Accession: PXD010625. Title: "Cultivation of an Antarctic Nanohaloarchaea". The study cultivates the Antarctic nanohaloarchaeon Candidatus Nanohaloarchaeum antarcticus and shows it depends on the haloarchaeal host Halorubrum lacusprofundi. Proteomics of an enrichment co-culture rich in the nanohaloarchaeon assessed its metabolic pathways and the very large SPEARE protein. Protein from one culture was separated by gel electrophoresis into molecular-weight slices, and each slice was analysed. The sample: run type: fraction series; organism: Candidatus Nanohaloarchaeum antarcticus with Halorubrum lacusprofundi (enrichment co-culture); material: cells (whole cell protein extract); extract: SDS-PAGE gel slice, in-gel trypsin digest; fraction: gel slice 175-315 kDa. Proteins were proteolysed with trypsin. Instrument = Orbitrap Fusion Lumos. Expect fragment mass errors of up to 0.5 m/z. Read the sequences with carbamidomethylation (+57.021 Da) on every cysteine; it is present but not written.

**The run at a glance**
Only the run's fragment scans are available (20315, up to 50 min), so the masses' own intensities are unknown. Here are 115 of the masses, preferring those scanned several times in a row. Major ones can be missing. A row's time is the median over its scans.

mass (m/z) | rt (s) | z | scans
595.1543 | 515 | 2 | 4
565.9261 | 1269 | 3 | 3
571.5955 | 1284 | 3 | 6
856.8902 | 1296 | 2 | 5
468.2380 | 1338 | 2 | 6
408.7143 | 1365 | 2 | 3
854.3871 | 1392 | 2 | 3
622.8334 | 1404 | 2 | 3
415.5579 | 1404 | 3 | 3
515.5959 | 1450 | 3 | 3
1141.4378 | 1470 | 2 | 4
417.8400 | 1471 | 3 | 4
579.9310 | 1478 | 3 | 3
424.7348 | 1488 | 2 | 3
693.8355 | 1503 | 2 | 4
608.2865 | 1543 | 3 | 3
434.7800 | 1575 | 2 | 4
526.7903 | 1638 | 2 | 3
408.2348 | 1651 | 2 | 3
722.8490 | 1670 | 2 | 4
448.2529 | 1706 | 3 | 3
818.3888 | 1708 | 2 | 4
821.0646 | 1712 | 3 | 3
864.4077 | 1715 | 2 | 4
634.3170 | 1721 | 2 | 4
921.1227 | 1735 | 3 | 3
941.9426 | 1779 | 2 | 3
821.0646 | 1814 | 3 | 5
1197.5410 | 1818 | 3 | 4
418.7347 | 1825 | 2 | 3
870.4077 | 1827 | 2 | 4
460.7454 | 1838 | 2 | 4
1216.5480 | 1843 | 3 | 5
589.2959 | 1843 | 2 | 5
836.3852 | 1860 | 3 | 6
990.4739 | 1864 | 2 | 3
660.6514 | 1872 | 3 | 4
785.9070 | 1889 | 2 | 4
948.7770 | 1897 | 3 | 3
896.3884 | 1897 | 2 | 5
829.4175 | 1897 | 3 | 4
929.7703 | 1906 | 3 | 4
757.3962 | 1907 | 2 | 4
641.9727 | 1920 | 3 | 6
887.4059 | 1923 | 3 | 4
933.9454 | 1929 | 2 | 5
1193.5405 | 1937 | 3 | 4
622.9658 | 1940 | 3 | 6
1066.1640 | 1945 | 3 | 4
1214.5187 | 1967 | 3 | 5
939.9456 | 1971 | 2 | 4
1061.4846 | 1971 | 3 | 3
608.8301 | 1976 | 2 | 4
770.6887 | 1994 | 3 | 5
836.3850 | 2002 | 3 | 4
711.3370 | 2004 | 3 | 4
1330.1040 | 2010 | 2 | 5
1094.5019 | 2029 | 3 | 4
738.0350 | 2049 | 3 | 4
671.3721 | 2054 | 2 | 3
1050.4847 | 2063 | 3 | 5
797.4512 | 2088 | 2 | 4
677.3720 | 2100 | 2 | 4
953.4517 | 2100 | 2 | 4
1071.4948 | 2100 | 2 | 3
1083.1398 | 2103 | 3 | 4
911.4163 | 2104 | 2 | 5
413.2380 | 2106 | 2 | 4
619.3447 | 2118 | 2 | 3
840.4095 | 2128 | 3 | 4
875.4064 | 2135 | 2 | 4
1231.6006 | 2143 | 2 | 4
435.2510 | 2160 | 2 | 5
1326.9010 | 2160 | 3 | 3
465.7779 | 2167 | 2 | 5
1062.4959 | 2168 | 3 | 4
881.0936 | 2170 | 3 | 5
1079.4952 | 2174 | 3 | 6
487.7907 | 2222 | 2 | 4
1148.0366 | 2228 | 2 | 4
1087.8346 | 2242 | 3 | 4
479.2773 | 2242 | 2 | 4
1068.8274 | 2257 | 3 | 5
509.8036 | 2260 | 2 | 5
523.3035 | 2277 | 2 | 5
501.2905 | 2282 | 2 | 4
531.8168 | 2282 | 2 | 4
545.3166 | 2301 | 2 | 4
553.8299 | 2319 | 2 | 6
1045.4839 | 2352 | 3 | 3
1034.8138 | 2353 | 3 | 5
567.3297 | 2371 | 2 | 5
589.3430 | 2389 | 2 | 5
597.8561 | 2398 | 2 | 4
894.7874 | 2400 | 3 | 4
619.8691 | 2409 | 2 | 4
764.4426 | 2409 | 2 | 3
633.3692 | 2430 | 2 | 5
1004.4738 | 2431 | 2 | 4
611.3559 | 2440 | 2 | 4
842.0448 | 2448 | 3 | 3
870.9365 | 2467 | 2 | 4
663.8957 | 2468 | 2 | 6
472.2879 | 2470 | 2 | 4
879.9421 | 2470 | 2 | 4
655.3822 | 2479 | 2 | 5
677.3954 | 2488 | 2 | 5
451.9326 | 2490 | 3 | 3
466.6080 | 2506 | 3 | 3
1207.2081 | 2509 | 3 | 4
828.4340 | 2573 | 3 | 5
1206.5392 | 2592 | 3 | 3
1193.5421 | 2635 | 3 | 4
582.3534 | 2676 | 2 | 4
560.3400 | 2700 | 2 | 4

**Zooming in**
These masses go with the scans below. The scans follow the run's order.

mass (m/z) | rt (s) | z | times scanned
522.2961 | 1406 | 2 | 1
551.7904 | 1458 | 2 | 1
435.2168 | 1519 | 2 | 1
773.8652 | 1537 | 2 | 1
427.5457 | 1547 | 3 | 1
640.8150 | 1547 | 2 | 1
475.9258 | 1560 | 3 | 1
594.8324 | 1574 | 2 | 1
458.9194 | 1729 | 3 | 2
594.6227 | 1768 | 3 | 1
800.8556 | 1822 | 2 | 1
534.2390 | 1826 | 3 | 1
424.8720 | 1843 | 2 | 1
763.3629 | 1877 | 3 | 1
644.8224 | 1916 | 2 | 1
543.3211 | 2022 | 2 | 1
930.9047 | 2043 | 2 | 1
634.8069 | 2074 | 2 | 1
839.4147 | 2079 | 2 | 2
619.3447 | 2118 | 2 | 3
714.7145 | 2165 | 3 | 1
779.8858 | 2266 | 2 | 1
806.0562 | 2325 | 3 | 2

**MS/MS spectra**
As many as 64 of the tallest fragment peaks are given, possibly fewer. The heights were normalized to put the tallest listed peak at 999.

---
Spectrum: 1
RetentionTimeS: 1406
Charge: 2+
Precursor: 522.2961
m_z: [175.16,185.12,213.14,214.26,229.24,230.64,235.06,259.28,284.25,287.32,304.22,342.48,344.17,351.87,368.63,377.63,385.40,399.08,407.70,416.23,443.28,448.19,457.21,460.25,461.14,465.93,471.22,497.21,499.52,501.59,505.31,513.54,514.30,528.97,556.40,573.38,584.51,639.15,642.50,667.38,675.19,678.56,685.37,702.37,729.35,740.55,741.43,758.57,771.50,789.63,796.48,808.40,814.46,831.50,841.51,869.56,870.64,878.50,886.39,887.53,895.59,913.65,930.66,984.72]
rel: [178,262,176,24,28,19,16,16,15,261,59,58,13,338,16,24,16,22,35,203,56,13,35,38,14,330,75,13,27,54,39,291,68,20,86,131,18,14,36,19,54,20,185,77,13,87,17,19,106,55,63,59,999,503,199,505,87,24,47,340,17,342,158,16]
What each peak is: 814.46 -> y6-NH3; 869.56 -> b7; 831.50 -> y6; 351.87 -> y5²⁺; 465.93 -> y7²⁺; 513.54 -> precursor-H2O²⁺; 185.12 -> a2; 287.32 -> y4²⁺ or y2-NH3; 416.23 -> y6²⁺; 841.51 -> a7; 685.37 -> y5-NH3; 175.16 -> y1; 213.14 -> b2; 930.66 -> y7; 573.38 -> y4; 870.64 -> b7 isotope; 740.55 -> b6; 556.40 -> y4-NH3 or a5; 702.37 -> y5; 471.22 -> b4; 304.22 -> y2; 460.25 -> y3; 741.43 -> b6 isotope; 461.14 -> y3 isotope
Putative peptide: IVEELRER
Match confidence: 0.99

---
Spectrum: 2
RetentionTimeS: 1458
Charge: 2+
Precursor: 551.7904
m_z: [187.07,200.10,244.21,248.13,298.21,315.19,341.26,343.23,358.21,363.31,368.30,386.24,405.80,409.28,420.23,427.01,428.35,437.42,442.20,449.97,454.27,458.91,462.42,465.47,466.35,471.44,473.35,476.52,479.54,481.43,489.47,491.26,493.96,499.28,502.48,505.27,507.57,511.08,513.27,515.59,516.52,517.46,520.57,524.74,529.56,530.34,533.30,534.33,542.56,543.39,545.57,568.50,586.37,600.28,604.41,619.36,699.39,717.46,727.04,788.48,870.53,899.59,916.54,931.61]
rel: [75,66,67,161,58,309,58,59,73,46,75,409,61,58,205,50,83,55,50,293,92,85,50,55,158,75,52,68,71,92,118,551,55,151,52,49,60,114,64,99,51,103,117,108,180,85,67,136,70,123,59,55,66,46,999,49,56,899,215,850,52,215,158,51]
What each peak is: 604.41 -> y6; 717.46 -> y7; 788.48 -> y8; 491.26 -> y5; 386.24 -> b4; 315.19 -> b3; 449.97 -> y9-H2O²⁺; 899.59 -> y9-NH3; 420.23 -> y4; 248.13 -> y2; 916.54 -> y9; 499.28 -> b5; 458.91 -> y9²⁺; 187.07 -> b2; 368.30 -> b4-H2O; 358.21 -> a4; 586.37 -> y6-H2O; 298.21 -> b3-NH3; 699.39 -> y7-H2O; 473.35 -> y5-H2O; 363.31 -> y3
Putative peptide: ADQAIIAGDTK
Match confidence: 0.99

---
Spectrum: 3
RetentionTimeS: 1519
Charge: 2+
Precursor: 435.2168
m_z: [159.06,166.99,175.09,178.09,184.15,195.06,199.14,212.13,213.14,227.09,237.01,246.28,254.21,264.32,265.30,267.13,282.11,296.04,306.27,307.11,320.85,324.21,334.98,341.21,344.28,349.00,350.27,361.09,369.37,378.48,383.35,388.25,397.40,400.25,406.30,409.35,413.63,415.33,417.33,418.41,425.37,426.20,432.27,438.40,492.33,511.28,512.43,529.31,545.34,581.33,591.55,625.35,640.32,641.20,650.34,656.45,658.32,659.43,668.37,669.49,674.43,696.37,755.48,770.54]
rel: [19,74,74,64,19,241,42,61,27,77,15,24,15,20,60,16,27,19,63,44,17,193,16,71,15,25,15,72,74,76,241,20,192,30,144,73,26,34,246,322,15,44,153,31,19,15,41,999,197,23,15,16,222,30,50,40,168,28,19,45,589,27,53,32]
What each peak is: 529.31 -> y4; 195.06 -> b2-NH3; 640.32 -> y5-H2O; 324.21 -> b3-NH3; 658.32 -> y5; 432.27 -> y3; 175.09 -> y1; 341.21 -> b3; 212.13 -> b2; 755.48 -> y6; 641.20 -> y5-H2O isotope; 659.43 -> y5 isotope
Putative peptide: NPEPAWR
Match confidence: 0.99

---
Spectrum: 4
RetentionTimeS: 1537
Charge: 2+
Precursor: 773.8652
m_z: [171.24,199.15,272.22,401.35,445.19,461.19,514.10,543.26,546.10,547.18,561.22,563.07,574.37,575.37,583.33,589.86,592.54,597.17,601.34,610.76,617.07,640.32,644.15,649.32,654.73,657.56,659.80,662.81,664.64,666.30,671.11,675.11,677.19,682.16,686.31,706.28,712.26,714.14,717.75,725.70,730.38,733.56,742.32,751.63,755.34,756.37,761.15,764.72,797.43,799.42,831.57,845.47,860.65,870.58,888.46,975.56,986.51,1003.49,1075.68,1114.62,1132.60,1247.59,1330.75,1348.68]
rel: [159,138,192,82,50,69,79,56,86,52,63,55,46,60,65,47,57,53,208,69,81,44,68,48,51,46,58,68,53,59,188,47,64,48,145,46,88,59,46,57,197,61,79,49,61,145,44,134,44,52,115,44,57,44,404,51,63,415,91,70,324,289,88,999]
What each peak is: 1348.68 -> y12; 1003.49 -> y9; 888.46 -> y8; 1132.60 -> y10; 1247.59 -> y11; 601.34 -> y5; 730.38 -> y6; 272.22 -> y2 or a3; 171.24 -> a2; 199.15 -> b2; 764.72 -> precursor-H2O²⁺; 831.57 -> y7; 401.35 -> y3; 1114.62 -> y10-H2O; 583.33 -> y5-H2O; 986.51 -> y9-NH3; 799.42 -> b8-H2O; 870.58 -> y8-H2O
Putative peptide: VVTDEDGTESIEPR
Match confidence: 0.99

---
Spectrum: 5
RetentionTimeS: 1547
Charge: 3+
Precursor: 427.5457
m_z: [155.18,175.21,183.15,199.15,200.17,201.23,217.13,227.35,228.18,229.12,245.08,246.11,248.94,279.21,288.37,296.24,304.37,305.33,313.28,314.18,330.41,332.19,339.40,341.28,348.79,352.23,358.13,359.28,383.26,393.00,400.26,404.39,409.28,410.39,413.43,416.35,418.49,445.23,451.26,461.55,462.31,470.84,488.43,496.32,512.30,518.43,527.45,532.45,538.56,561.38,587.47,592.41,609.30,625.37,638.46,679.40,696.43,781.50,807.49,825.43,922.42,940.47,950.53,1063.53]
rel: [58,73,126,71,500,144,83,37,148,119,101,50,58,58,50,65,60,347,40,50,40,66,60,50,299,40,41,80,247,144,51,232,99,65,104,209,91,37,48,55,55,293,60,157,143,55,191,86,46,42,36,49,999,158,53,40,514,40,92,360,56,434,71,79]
What each peak is: 609.30 -> y5; 696.43 -> y6; 200.17 -> a2; 940.47 -> y8; 825.43 -> y7; 305.33 -> y5²⁺; 348.79 -> y6²⁺; 470.84 -> y8²⁺; 383.26 -> y3; 404.39 -> y7-H2O²⁺; 527.45 -> y9²⁺; 228.18 -> b2; 512.30 -> y4; 413.43 -> y7²⁺; 175.21 -> y1; 296.24 -> y5-H2O²⁺; 922.42 -> y8-H2O; 341.28 -> b3; 313.28 -> a3; 679.40 -> y6-NH3
Putative peptide: NLLDESPEHAR
Match confidence: 0.99

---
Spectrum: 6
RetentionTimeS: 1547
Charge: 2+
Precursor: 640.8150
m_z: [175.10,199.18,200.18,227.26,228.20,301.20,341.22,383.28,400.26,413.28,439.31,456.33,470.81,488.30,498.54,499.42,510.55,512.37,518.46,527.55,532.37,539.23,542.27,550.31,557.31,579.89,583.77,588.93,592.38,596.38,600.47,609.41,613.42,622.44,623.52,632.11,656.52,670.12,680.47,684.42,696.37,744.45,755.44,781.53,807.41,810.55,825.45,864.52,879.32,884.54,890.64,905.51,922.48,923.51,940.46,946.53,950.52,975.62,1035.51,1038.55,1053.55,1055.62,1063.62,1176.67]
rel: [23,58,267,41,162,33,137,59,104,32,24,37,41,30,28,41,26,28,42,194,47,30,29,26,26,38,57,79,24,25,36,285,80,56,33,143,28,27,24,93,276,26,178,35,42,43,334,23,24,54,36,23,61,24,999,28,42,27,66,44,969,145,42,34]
The same neutral mass as scan 5, at another charge and at about the same time. Recurring here: scan 5's y4, y5, y6, y7, y7²⁺, y8, y8²⁺ and y9²⁺.
What each peak is: 940.46 -> y8; 1053.55 -> y9; 825.45 -> y7; 609.41 -> y5; 696.37 -> y6; 200.18 -> a2; 527.55 -> y9²⁺; 228.20 -> b2; 632.11 -> precursor-H2O²⁺; 341.22 -> b3; 922.48 -> y8-H2O; 383.28 -> y3; 807.41 -> y7-H2O; 470.81 -> y8²⁺; 456.33 -> b4; 413.28 -> y7²⁺; 512.37 -> y4; 557.31 -> a5; 592.38 -> y5-NH3; 439.31 -> b4-NH3; 175.10 -> y1
Putative peptide: NLLDESPEHAR
Match confidence: 0.99

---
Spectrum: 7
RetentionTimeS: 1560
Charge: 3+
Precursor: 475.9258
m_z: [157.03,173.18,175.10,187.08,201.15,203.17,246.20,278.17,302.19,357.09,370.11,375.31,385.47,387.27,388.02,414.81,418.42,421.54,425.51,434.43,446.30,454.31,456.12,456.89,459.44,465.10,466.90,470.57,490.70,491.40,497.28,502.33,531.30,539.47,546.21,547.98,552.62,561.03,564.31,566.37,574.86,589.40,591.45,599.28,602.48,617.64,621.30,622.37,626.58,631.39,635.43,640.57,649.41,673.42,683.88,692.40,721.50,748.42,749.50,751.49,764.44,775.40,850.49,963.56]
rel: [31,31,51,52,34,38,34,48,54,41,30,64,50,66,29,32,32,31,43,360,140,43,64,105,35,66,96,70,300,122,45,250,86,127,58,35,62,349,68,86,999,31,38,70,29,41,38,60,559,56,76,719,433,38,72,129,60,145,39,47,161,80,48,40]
What each peak is: 574.86 -> b10²⁺; 640.57 -> b11²⁺; 434.43 -> b7²⁺; 490.70 -> b8²⁺; 446.30 -> y4; 539.47 -> b9²⁺; 387.27 -> y7²⁺; 278.17 -> y2; 497.28 -> b4
Putative peptide: RPQDRVDLPAMK
Match confidence: 0.99

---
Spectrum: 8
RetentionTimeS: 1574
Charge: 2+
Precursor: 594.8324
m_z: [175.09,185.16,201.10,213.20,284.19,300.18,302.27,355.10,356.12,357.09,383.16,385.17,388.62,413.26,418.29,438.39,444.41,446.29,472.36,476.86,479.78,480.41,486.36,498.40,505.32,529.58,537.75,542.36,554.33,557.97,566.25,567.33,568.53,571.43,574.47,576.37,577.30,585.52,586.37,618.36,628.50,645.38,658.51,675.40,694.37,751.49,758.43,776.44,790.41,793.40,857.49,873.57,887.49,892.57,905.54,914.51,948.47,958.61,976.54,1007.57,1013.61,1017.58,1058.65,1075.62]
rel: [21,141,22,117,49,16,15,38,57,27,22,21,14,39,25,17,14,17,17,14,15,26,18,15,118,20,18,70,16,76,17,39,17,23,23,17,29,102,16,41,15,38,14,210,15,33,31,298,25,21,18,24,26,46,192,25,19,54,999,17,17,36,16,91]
What each peak is: 976.54 -> y10; 776.44 -> y8; 675.40 -> y7; 905.54 -> y9; 185.16 -> a2; 505.32 -> y5; 213.20 -> b2; 585.52 -> precursor-H2O²⁺; 1075.62 -> y11; 958.61 -> y10-H2O; 284.19 -> b3; 618.36 -> y6; 413.26 -> b4; 758.43 -> y8-H2O; 418.29 -> y4; 571.43 -> b6; 175.09 -> y1; 385.17 -> a4
Putative peptide: IVAETGISSGVR
Match confidence: 0.99

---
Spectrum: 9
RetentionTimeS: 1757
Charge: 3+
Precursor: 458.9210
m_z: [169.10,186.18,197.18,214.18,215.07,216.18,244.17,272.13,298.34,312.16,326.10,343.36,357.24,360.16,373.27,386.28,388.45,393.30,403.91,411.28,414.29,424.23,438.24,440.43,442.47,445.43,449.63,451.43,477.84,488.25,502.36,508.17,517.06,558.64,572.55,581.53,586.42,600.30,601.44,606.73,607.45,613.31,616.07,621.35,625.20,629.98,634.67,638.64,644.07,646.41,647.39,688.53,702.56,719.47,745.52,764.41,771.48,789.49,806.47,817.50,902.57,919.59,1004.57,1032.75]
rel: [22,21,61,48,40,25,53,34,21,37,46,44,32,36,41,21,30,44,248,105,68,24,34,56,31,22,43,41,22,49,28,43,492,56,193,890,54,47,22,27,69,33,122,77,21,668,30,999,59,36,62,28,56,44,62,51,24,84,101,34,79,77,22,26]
What each peak is: 638.64 -> y11²⁺; 581.53 -> y10²⁺; 517.06 -> y9²⁺; 403.91 -> y7²⁺; 572.55 -> y10-H2O²⁺; 411.28 -> y3-NH3; 806.47 -> y7; 789.49 -> y7-NH3; 919.59 -> y8; 214.18 -> b2; 719.47 -> y6; 360.16 -> y6²⁺; 438.24 -> b4-H2O; 272.13 -> y2; 186.18 -> a2
Putative peptide: VNEILSGSFRPR
Match confidence: 0.99

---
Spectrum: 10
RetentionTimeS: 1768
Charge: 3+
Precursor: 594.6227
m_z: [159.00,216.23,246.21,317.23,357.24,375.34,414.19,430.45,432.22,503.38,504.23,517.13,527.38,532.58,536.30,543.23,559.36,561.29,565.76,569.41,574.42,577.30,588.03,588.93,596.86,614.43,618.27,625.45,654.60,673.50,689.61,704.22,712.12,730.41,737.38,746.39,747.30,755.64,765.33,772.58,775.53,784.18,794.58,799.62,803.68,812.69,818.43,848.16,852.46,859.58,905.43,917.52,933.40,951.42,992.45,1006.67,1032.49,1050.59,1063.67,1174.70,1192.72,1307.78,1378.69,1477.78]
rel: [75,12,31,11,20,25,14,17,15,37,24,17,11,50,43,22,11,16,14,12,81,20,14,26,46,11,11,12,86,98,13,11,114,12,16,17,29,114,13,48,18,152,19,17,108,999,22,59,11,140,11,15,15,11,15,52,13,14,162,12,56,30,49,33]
What each peak is: 1063.67 -> y10; 859.58 -> y8; 712.12 -> y13²⁺; 755.64 -> y14²⁺; 673.50 -> y6; 654.60 -> y12²⁺; 574.42 -> y5; 1192.72 -> y11; 1006.67 -> y9; 532.58 -> y10²⁺; 772.58 -> y7; 596.86 -> y11²⁺; 503.38 -> y4; 246.21 -> y2; 1307.78 -> y12; 375.34 -> y3
Putative peptide: AGGSSDDEGFSVVAKEVK
Match confidence: 0.99

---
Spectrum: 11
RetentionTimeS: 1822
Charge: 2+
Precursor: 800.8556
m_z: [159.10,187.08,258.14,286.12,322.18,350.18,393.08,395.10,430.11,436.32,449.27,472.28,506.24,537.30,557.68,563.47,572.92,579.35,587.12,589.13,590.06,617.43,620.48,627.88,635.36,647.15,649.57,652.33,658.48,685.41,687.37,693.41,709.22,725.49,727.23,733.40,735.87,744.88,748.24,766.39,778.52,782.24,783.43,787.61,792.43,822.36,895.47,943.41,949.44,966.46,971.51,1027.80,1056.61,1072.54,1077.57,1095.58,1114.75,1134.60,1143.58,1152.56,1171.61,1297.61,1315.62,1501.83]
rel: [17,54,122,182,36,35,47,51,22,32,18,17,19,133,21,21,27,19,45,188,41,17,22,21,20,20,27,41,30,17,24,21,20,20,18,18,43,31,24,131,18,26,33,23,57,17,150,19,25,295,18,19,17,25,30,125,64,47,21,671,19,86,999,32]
What each peak is: 1315.62 -> y11; 1152.56 -> y10; 966.46 -> y8; 286.12 -> b2; 895.47 -> y7; 537.30 -> y4; 766.39 -> y6; 1095.58 -> y9; 258.14 -> a2; 1297.61 -> y11-H2O; 1134.60 -> y10-H2O; 652.33 -> y5; 436.32 -> y3; 1501.83 -> y12; 1077.57 -> y9-H2O; 658.48 -> y11²⁺; 506.24 -> b4; 449.27 -> b3; 159.10 -> immonium W
Putative peptide: VWYGEAENDTFNR
Match confidence: 0.99

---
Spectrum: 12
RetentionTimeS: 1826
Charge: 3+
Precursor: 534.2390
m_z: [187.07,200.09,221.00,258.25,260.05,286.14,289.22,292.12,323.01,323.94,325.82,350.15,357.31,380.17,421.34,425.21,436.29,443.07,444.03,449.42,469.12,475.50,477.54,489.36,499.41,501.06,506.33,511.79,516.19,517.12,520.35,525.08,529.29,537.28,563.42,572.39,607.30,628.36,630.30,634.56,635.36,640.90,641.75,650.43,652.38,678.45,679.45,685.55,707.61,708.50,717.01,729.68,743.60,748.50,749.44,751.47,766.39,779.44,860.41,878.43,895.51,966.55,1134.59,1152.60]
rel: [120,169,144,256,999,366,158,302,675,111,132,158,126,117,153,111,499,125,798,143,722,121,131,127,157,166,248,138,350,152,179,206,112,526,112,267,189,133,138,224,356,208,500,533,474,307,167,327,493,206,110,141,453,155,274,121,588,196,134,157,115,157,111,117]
Same neutral mass as scan 11, at another charge and at about the same time. The peaks in common include that scan's b4, y3, y4, y5, y6, y7, y8 and y10.
What each peak is: 766.39 -> y6; 537.28 -> y4; 436.29 -> y3; 652.38 -> y5; 286.14 -> b2; 635.36 -> b5; 258.25 -> a2; 506.33 -> b4; 607.30 -> a5; 289.22 -> y2; 966.55 -> y8; 878.43 -> y7-NH3; 421.34 -> a3; 751.47 -> y12²⁺; 1152.60 -> y10; 895.51 -> y7
Putative peptide: VWYGEAENDTFNR
Match confidence: 0.99

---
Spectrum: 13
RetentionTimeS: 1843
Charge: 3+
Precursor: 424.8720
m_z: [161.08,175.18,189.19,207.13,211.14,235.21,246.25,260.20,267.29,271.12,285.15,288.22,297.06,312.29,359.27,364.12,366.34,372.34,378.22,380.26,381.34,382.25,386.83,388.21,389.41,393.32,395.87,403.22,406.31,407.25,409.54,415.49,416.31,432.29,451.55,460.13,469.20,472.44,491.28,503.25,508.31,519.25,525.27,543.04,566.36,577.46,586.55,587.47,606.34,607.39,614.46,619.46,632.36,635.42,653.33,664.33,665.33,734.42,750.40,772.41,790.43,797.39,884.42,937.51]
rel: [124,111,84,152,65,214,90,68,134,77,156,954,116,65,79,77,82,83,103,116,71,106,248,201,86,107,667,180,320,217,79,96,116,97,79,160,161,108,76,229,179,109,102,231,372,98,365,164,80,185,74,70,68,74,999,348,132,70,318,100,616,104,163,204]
What each peak is: 653.33 -> y5; 288.22 -> y2; 395.87 -> y6²⁺; 790.43 -> y6; 566.36 -> y4; 586.55 -> y9²⁺; 386.83 -> y6-H2O²⁺; 543.04 -> y8²⁺; 937.51 -> y7; 403.22 -> y3; 469.20 -> y7²⁺; 161.08 -> a2; 175.18 -> y1; 772.41 -> y6-H2O; 577.46 -> y9-H2O²⁺; 189.19 -> b2; 271.12 -> y2-NH3; 635.42 -> y5-H2O
Putative peptide: TSFFHSYDLR
Match confidence: 0.99

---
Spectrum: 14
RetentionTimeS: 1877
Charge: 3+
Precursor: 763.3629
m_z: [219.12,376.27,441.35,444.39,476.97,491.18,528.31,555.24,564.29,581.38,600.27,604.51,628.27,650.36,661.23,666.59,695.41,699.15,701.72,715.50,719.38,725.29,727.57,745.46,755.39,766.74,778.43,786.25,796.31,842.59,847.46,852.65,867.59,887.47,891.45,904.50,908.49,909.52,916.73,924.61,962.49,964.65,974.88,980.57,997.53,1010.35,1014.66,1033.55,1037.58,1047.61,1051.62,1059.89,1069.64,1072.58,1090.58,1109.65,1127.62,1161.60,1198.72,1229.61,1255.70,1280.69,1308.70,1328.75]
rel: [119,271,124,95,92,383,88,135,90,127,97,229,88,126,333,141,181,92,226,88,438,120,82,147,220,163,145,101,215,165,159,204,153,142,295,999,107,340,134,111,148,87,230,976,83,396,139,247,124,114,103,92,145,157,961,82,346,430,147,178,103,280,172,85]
What each peak is: 904.50 -> y9; 980.57 -> b10; 1090.58 -> y11; 719.38 -> y7; 1161.60 -> y12; 491.18 -> y5; 1127.62 -> b11; 909.52 -> b9; 891.45 -> b9-H2O; 376.27 -> y4; 1033.55 -> y10; 604.51 -> y6; 796.31 -> b8; 695.41 -> b7; 1308.70 -> y13; 847.46 -> y8; 962.49 -> b10-H2O; 1198.72 -> b12; 778.43 -> b8-H2O; 887.47 -> y9-NH3; 581.38 -> y12²⁺; 1255.70 -> b13; 564.29 -> b6-H2O or b11²⁺; 628.27 -> b13²⁺; 1109.65 -> b11-H2O
Putative peptide: GASDNHITIAFAGEGQDIDTGAK
Match confidence: 0.99

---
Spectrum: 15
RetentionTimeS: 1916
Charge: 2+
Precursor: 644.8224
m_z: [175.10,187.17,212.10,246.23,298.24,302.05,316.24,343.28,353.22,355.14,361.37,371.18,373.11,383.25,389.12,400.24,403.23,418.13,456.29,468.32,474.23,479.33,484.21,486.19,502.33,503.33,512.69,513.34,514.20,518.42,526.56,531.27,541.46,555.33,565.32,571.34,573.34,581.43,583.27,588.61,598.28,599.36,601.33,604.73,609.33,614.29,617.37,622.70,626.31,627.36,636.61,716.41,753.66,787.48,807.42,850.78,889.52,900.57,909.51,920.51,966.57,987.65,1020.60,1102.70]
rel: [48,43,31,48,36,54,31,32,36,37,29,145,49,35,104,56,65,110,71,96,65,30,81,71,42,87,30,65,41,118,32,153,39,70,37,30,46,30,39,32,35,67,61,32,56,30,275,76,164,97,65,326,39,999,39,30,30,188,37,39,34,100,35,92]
What each peak is: 787.48 -> y7; 716.41 -> y6; 617.37 -> y5; 900.57 -> y8; 371.18 -> b4-H2O; 518.42 -> y4; 389.12 -> b4; 987.65 -> y9; 1102.70 -> y10; 484.21 -> b5-H2O; 555.33 -> b6-H2O; 599.36 -> y5-H2O; 403.23 -> y3; 474.23 -> a5; 609.33 -> y11²⁺; 302.05 -> b3; 175.10 -> y1; 573.34 -> b6; 187.17 -> b2; 502.33 -> b5
Putative peptide: ADDSIAVVDLDR
Match confidence: 0.99

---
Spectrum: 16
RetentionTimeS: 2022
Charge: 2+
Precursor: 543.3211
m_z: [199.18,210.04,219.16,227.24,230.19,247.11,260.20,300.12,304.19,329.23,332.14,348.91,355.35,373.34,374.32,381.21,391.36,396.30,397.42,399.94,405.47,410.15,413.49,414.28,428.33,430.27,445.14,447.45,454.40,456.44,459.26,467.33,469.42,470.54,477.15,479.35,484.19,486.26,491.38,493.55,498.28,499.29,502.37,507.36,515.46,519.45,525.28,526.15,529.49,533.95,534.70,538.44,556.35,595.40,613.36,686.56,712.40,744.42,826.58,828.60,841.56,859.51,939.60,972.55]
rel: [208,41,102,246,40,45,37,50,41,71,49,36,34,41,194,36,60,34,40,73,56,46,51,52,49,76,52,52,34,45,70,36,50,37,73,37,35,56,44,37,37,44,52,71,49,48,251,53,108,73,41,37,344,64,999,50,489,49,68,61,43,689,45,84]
What each peak is: 613.36 -> y7; 859.51 -> y9; 712.40 -> y8; 556.35 -> y6; 227.24 -> b2; 199.18 -> a2; 374.32 -> b3; 972.55 -> y10; 459.26 -> y5; 595.40 -> y7-H2O; 502.37 -> a5; 939.60 -> b10; 841.56 -> y9-H2O
Putative peptide: LLFVGPPGTGK
Match confidence: 0.50
Competing matches: ILFVGPPGTGK (0.50)
Mass alone cannot separate the I and L versions.

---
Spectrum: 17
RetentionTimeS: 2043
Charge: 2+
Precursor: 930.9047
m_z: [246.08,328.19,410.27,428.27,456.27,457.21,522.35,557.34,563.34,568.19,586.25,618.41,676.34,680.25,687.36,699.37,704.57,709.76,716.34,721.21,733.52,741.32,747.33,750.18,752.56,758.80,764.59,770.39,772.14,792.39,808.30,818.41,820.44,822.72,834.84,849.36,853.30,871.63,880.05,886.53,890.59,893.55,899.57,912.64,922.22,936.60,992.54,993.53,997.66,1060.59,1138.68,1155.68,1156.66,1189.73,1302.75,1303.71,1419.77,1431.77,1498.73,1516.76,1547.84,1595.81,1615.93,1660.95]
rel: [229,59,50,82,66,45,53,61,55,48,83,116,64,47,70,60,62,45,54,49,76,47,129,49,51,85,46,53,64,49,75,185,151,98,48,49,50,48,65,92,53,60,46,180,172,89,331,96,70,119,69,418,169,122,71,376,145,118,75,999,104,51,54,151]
What each peak is: 1516.76 -> y12; 246.08 -> b2; 818.41 -> y6; 922.22 -> precursor-H2O²⁺; 1419.77 -> y11; 747.33 -> y5; 1189.73 -> y9; 1060.59 -> y8; 618.41 -> y4; 758.80 -> y12²⁺; 1498.73 -> y12-H2O; 557.34 -> b5; 328.19 -> b3-NH3; 1615.93 -> y13
Putative peptide: MNVPDDEELAEWEQR
Match confidence: 0.95

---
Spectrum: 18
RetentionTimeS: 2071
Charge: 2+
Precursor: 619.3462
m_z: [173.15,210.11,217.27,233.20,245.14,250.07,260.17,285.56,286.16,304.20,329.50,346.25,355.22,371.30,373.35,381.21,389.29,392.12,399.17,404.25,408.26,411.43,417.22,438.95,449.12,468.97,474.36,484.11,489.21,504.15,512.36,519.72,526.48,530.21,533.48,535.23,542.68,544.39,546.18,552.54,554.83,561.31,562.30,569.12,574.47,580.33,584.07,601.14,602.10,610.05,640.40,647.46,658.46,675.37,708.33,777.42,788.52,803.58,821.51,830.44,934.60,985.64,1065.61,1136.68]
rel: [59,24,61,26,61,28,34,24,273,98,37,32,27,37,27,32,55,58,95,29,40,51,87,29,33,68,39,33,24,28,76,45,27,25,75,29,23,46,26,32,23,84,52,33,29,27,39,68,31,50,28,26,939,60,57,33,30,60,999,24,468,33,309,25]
What each peak is: 821.51 -> y7; 658.46 -> y6; 934.60 -> y8; 1065.61 -> y9; 286.16 -> b3-H2O; 304.20 -> b3; 399.17 -> b4-H2O; 417.22 -> b4; 561.31 -> y5; 803.58 -> y7-H2O; 173.15 -> b2; 389.29 -> a4; 544.39 -> y5-NH3; 474.36 -> y4; 260.17 -> y2; 640.40 -> y6-H2O; 373.35 -> y3; 580.33 -> b5
Putative peptide: ATMLYPSTILK
Match confidence: 0.99

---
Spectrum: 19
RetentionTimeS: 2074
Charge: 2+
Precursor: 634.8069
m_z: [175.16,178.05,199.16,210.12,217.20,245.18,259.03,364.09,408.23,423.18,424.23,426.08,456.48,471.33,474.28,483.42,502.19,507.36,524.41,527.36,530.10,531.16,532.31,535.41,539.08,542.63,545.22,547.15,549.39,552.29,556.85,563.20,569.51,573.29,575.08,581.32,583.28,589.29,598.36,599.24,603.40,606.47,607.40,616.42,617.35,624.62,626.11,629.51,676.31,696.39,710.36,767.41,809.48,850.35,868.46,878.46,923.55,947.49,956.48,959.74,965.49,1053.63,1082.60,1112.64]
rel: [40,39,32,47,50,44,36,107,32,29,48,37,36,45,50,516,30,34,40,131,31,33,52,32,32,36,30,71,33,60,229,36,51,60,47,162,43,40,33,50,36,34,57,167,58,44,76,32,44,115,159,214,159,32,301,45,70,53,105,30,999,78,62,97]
What each peak is: 965.49 -> y8; 483.42 -> y8²⁺; 868.46 -> y7; 556.85 -> y9²⁺; 767.41 -> y6; 581.32 -> y4; 696.39 -> y5; 1112.64 -> y9; 573.29 -> b6; 947.49 -> y8-H2O; 175.16 -> y1; 524.41 -> y3; 507.36 -> y3-NH3; 850.35 -> y7-H2O
Putative peptide: GVFPTADGWYR
Match confidence: 0.99

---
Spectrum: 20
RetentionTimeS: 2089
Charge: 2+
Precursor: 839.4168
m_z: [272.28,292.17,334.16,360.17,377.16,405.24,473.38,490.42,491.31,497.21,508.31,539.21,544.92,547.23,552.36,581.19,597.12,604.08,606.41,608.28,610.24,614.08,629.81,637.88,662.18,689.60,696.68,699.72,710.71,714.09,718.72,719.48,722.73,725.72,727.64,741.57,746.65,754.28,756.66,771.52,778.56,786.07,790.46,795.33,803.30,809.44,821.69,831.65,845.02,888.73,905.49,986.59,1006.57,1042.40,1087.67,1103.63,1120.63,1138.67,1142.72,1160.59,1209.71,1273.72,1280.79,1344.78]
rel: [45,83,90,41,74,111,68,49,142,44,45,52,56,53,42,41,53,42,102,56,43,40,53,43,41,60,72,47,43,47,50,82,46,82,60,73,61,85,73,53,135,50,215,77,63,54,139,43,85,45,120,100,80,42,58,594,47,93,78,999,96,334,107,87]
What each peak is: 1160.59 -> y11; 1103.63 -> y10; 1273.72 -> y12; 790.46 -> y7; 491.31 -> y4; 905.49 -> y8; 405.24 -> b4; 606.41 -> y5; 334.16 -> b3; 1344.78 -> y13; 719.48 -> y6; 1006.57 -> y9; 473.38 -> y4-H2O; 490.42 -> a5; 272.28 -> y2-NH3; 552.36 -> y10²⁺
Putative peptide: LGYALGPTDAIDAMNR
Match confidence: 0.99

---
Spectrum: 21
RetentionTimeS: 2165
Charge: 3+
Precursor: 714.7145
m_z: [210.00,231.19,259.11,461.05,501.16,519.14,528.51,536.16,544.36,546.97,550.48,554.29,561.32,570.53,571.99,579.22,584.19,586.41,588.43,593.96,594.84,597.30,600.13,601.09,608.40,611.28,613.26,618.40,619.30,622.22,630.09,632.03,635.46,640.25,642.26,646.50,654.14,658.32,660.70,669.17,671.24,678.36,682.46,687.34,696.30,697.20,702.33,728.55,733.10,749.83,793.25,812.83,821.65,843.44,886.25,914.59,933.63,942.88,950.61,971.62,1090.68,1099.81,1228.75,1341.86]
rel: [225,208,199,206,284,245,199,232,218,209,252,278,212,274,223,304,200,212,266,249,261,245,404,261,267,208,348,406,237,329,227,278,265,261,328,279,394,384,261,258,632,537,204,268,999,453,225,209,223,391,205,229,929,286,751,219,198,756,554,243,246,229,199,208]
What each peak is: 821.65 -> y15²⁺; 942.88 -> y17²⁺; 886.25 -> y16²⁺; 671.24 -> y11²⁺; 749.83 -> y13²⁺; 843.44 -> y7; 501.16 -> b4; 550.48 -> y9²⁺; 597.30 -> y5-H2O; 971.62 -> y8; 1099.81 -> y9; 702.33 -> b7; 914.59 -> b9; 586.41 -> b11²⁺; 728.55 -> y6; 1341.86 -> y11; 231.19 -> a2; 793.25 -> y14²⁺; 259.11 -> b2; 1228.75 -> y10; 933.63 -> y17-H2O²⁺
Putative peptide: EELEGSGVLEKQDIIDVLR
Match confidence: 0.99

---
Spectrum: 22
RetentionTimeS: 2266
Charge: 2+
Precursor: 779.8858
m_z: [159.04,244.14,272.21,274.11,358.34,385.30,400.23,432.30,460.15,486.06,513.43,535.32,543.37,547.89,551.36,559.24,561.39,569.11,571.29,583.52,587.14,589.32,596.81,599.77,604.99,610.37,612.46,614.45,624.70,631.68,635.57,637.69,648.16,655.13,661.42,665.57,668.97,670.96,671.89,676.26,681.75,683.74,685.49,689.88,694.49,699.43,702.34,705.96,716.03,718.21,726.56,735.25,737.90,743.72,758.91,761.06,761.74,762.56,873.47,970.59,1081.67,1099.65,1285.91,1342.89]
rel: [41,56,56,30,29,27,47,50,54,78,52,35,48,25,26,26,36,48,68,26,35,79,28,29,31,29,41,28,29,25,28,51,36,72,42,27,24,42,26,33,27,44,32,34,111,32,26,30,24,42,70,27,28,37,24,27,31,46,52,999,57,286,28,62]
What each peak is: 970.59 -> y8; 1099.65 -> y9; 589.32 -> b5; 726.56 -> y6; 571.29 -> b5-H2O; 1081.67 -> y9-H2O; 272.21 -> y2; 460.15 -> b4; 873.47 -> y7; 513.43 -> y4; 432.30 -> a4; 400.23 -> y3; 612.46 -> y5; 159.04 -> immonium W; 561.39 -> a5; 274.11 -> b3
Putative peptide: SEGWEPFNVLQPR
Match confidence: 0.99

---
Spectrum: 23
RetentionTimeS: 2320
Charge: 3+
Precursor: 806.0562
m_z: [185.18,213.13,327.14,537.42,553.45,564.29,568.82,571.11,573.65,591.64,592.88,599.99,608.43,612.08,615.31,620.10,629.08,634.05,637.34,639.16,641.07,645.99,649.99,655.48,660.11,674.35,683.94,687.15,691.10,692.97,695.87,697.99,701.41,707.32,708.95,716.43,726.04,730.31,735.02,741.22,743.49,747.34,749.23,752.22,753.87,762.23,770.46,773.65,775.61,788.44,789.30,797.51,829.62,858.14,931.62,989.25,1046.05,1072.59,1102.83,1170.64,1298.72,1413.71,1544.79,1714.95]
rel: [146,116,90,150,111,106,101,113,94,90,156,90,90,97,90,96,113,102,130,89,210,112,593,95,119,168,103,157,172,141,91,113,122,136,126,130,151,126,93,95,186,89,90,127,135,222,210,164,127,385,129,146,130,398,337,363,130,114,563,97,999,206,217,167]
What each peak is: 1298.72 -> y11; 649.99 -> y11²⁺; 1102.83 -> y20²⁺; 858.14 -> y15²⁺; 989.25 -> y17²⁺; 931.62 -> y16²⁺; 1544.79 -> y13; 641.07 -> y11-H2O²⁺; 1413.71 -> y12; 1714.95 -> y15; 537.42 -> y5 or b6-H2O; 185.18 -> a2; 707.32 -> y12²⁺; 716.43 -> y19³⁺; 829.62 -> y14²⁺; 213.13 -> b2; 1072.59 -> y9; 553.45 -> y14³⁺; 608.43 -> b12²⁺
Putative peptide: VLGGIDFGLMDPETYRDMSATK
Match confidence: 0.99

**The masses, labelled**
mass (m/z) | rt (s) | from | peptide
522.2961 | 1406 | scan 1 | IVEELRER
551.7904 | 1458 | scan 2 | ADQAIIAGDTK
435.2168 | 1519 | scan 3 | NPEPAWR
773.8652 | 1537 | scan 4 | VVTDEDGTESIEPR
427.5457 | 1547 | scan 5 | NLLDESPEHAR
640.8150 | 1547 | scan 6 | NLLDESPEHAR
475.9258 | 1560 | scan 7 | RPQDRVDLPAMK
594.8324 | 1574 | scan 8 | IVAETGISSGVR
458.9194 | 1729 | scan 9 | VNEILSGSFRPR
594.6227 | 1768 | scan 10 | AGGSSDDEGFSVVAKEVK
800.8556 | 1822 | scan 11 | VWYGEAENDTFNR
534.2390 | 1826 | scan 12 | VWYGEAENDTFNR
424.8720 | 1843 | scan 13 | TSFFHSYDLR
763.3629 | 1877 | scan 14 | GASDNHITIAFAGEGQDIDTGAK
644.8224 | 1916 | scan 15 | ADDSIAVVDLDR
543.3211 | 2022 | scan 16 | LLFVGPPGTGK (I or L uncertain)
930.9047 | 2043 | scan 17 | MNVPDDEELAEWEQR
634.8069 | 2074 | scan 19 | GVFPTADGWYR
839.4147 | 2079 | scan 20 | LGYALGPTDAIDAMNR
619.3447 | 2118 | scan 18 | ATMLYPSTILK
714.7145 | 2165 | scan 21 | EELEGSGVLEKQDIIDVLR
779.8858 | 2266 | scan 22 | SEGWEPFNVLQPR
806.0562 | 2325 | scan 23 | VLGGIDFGLMDPETYRDMSATK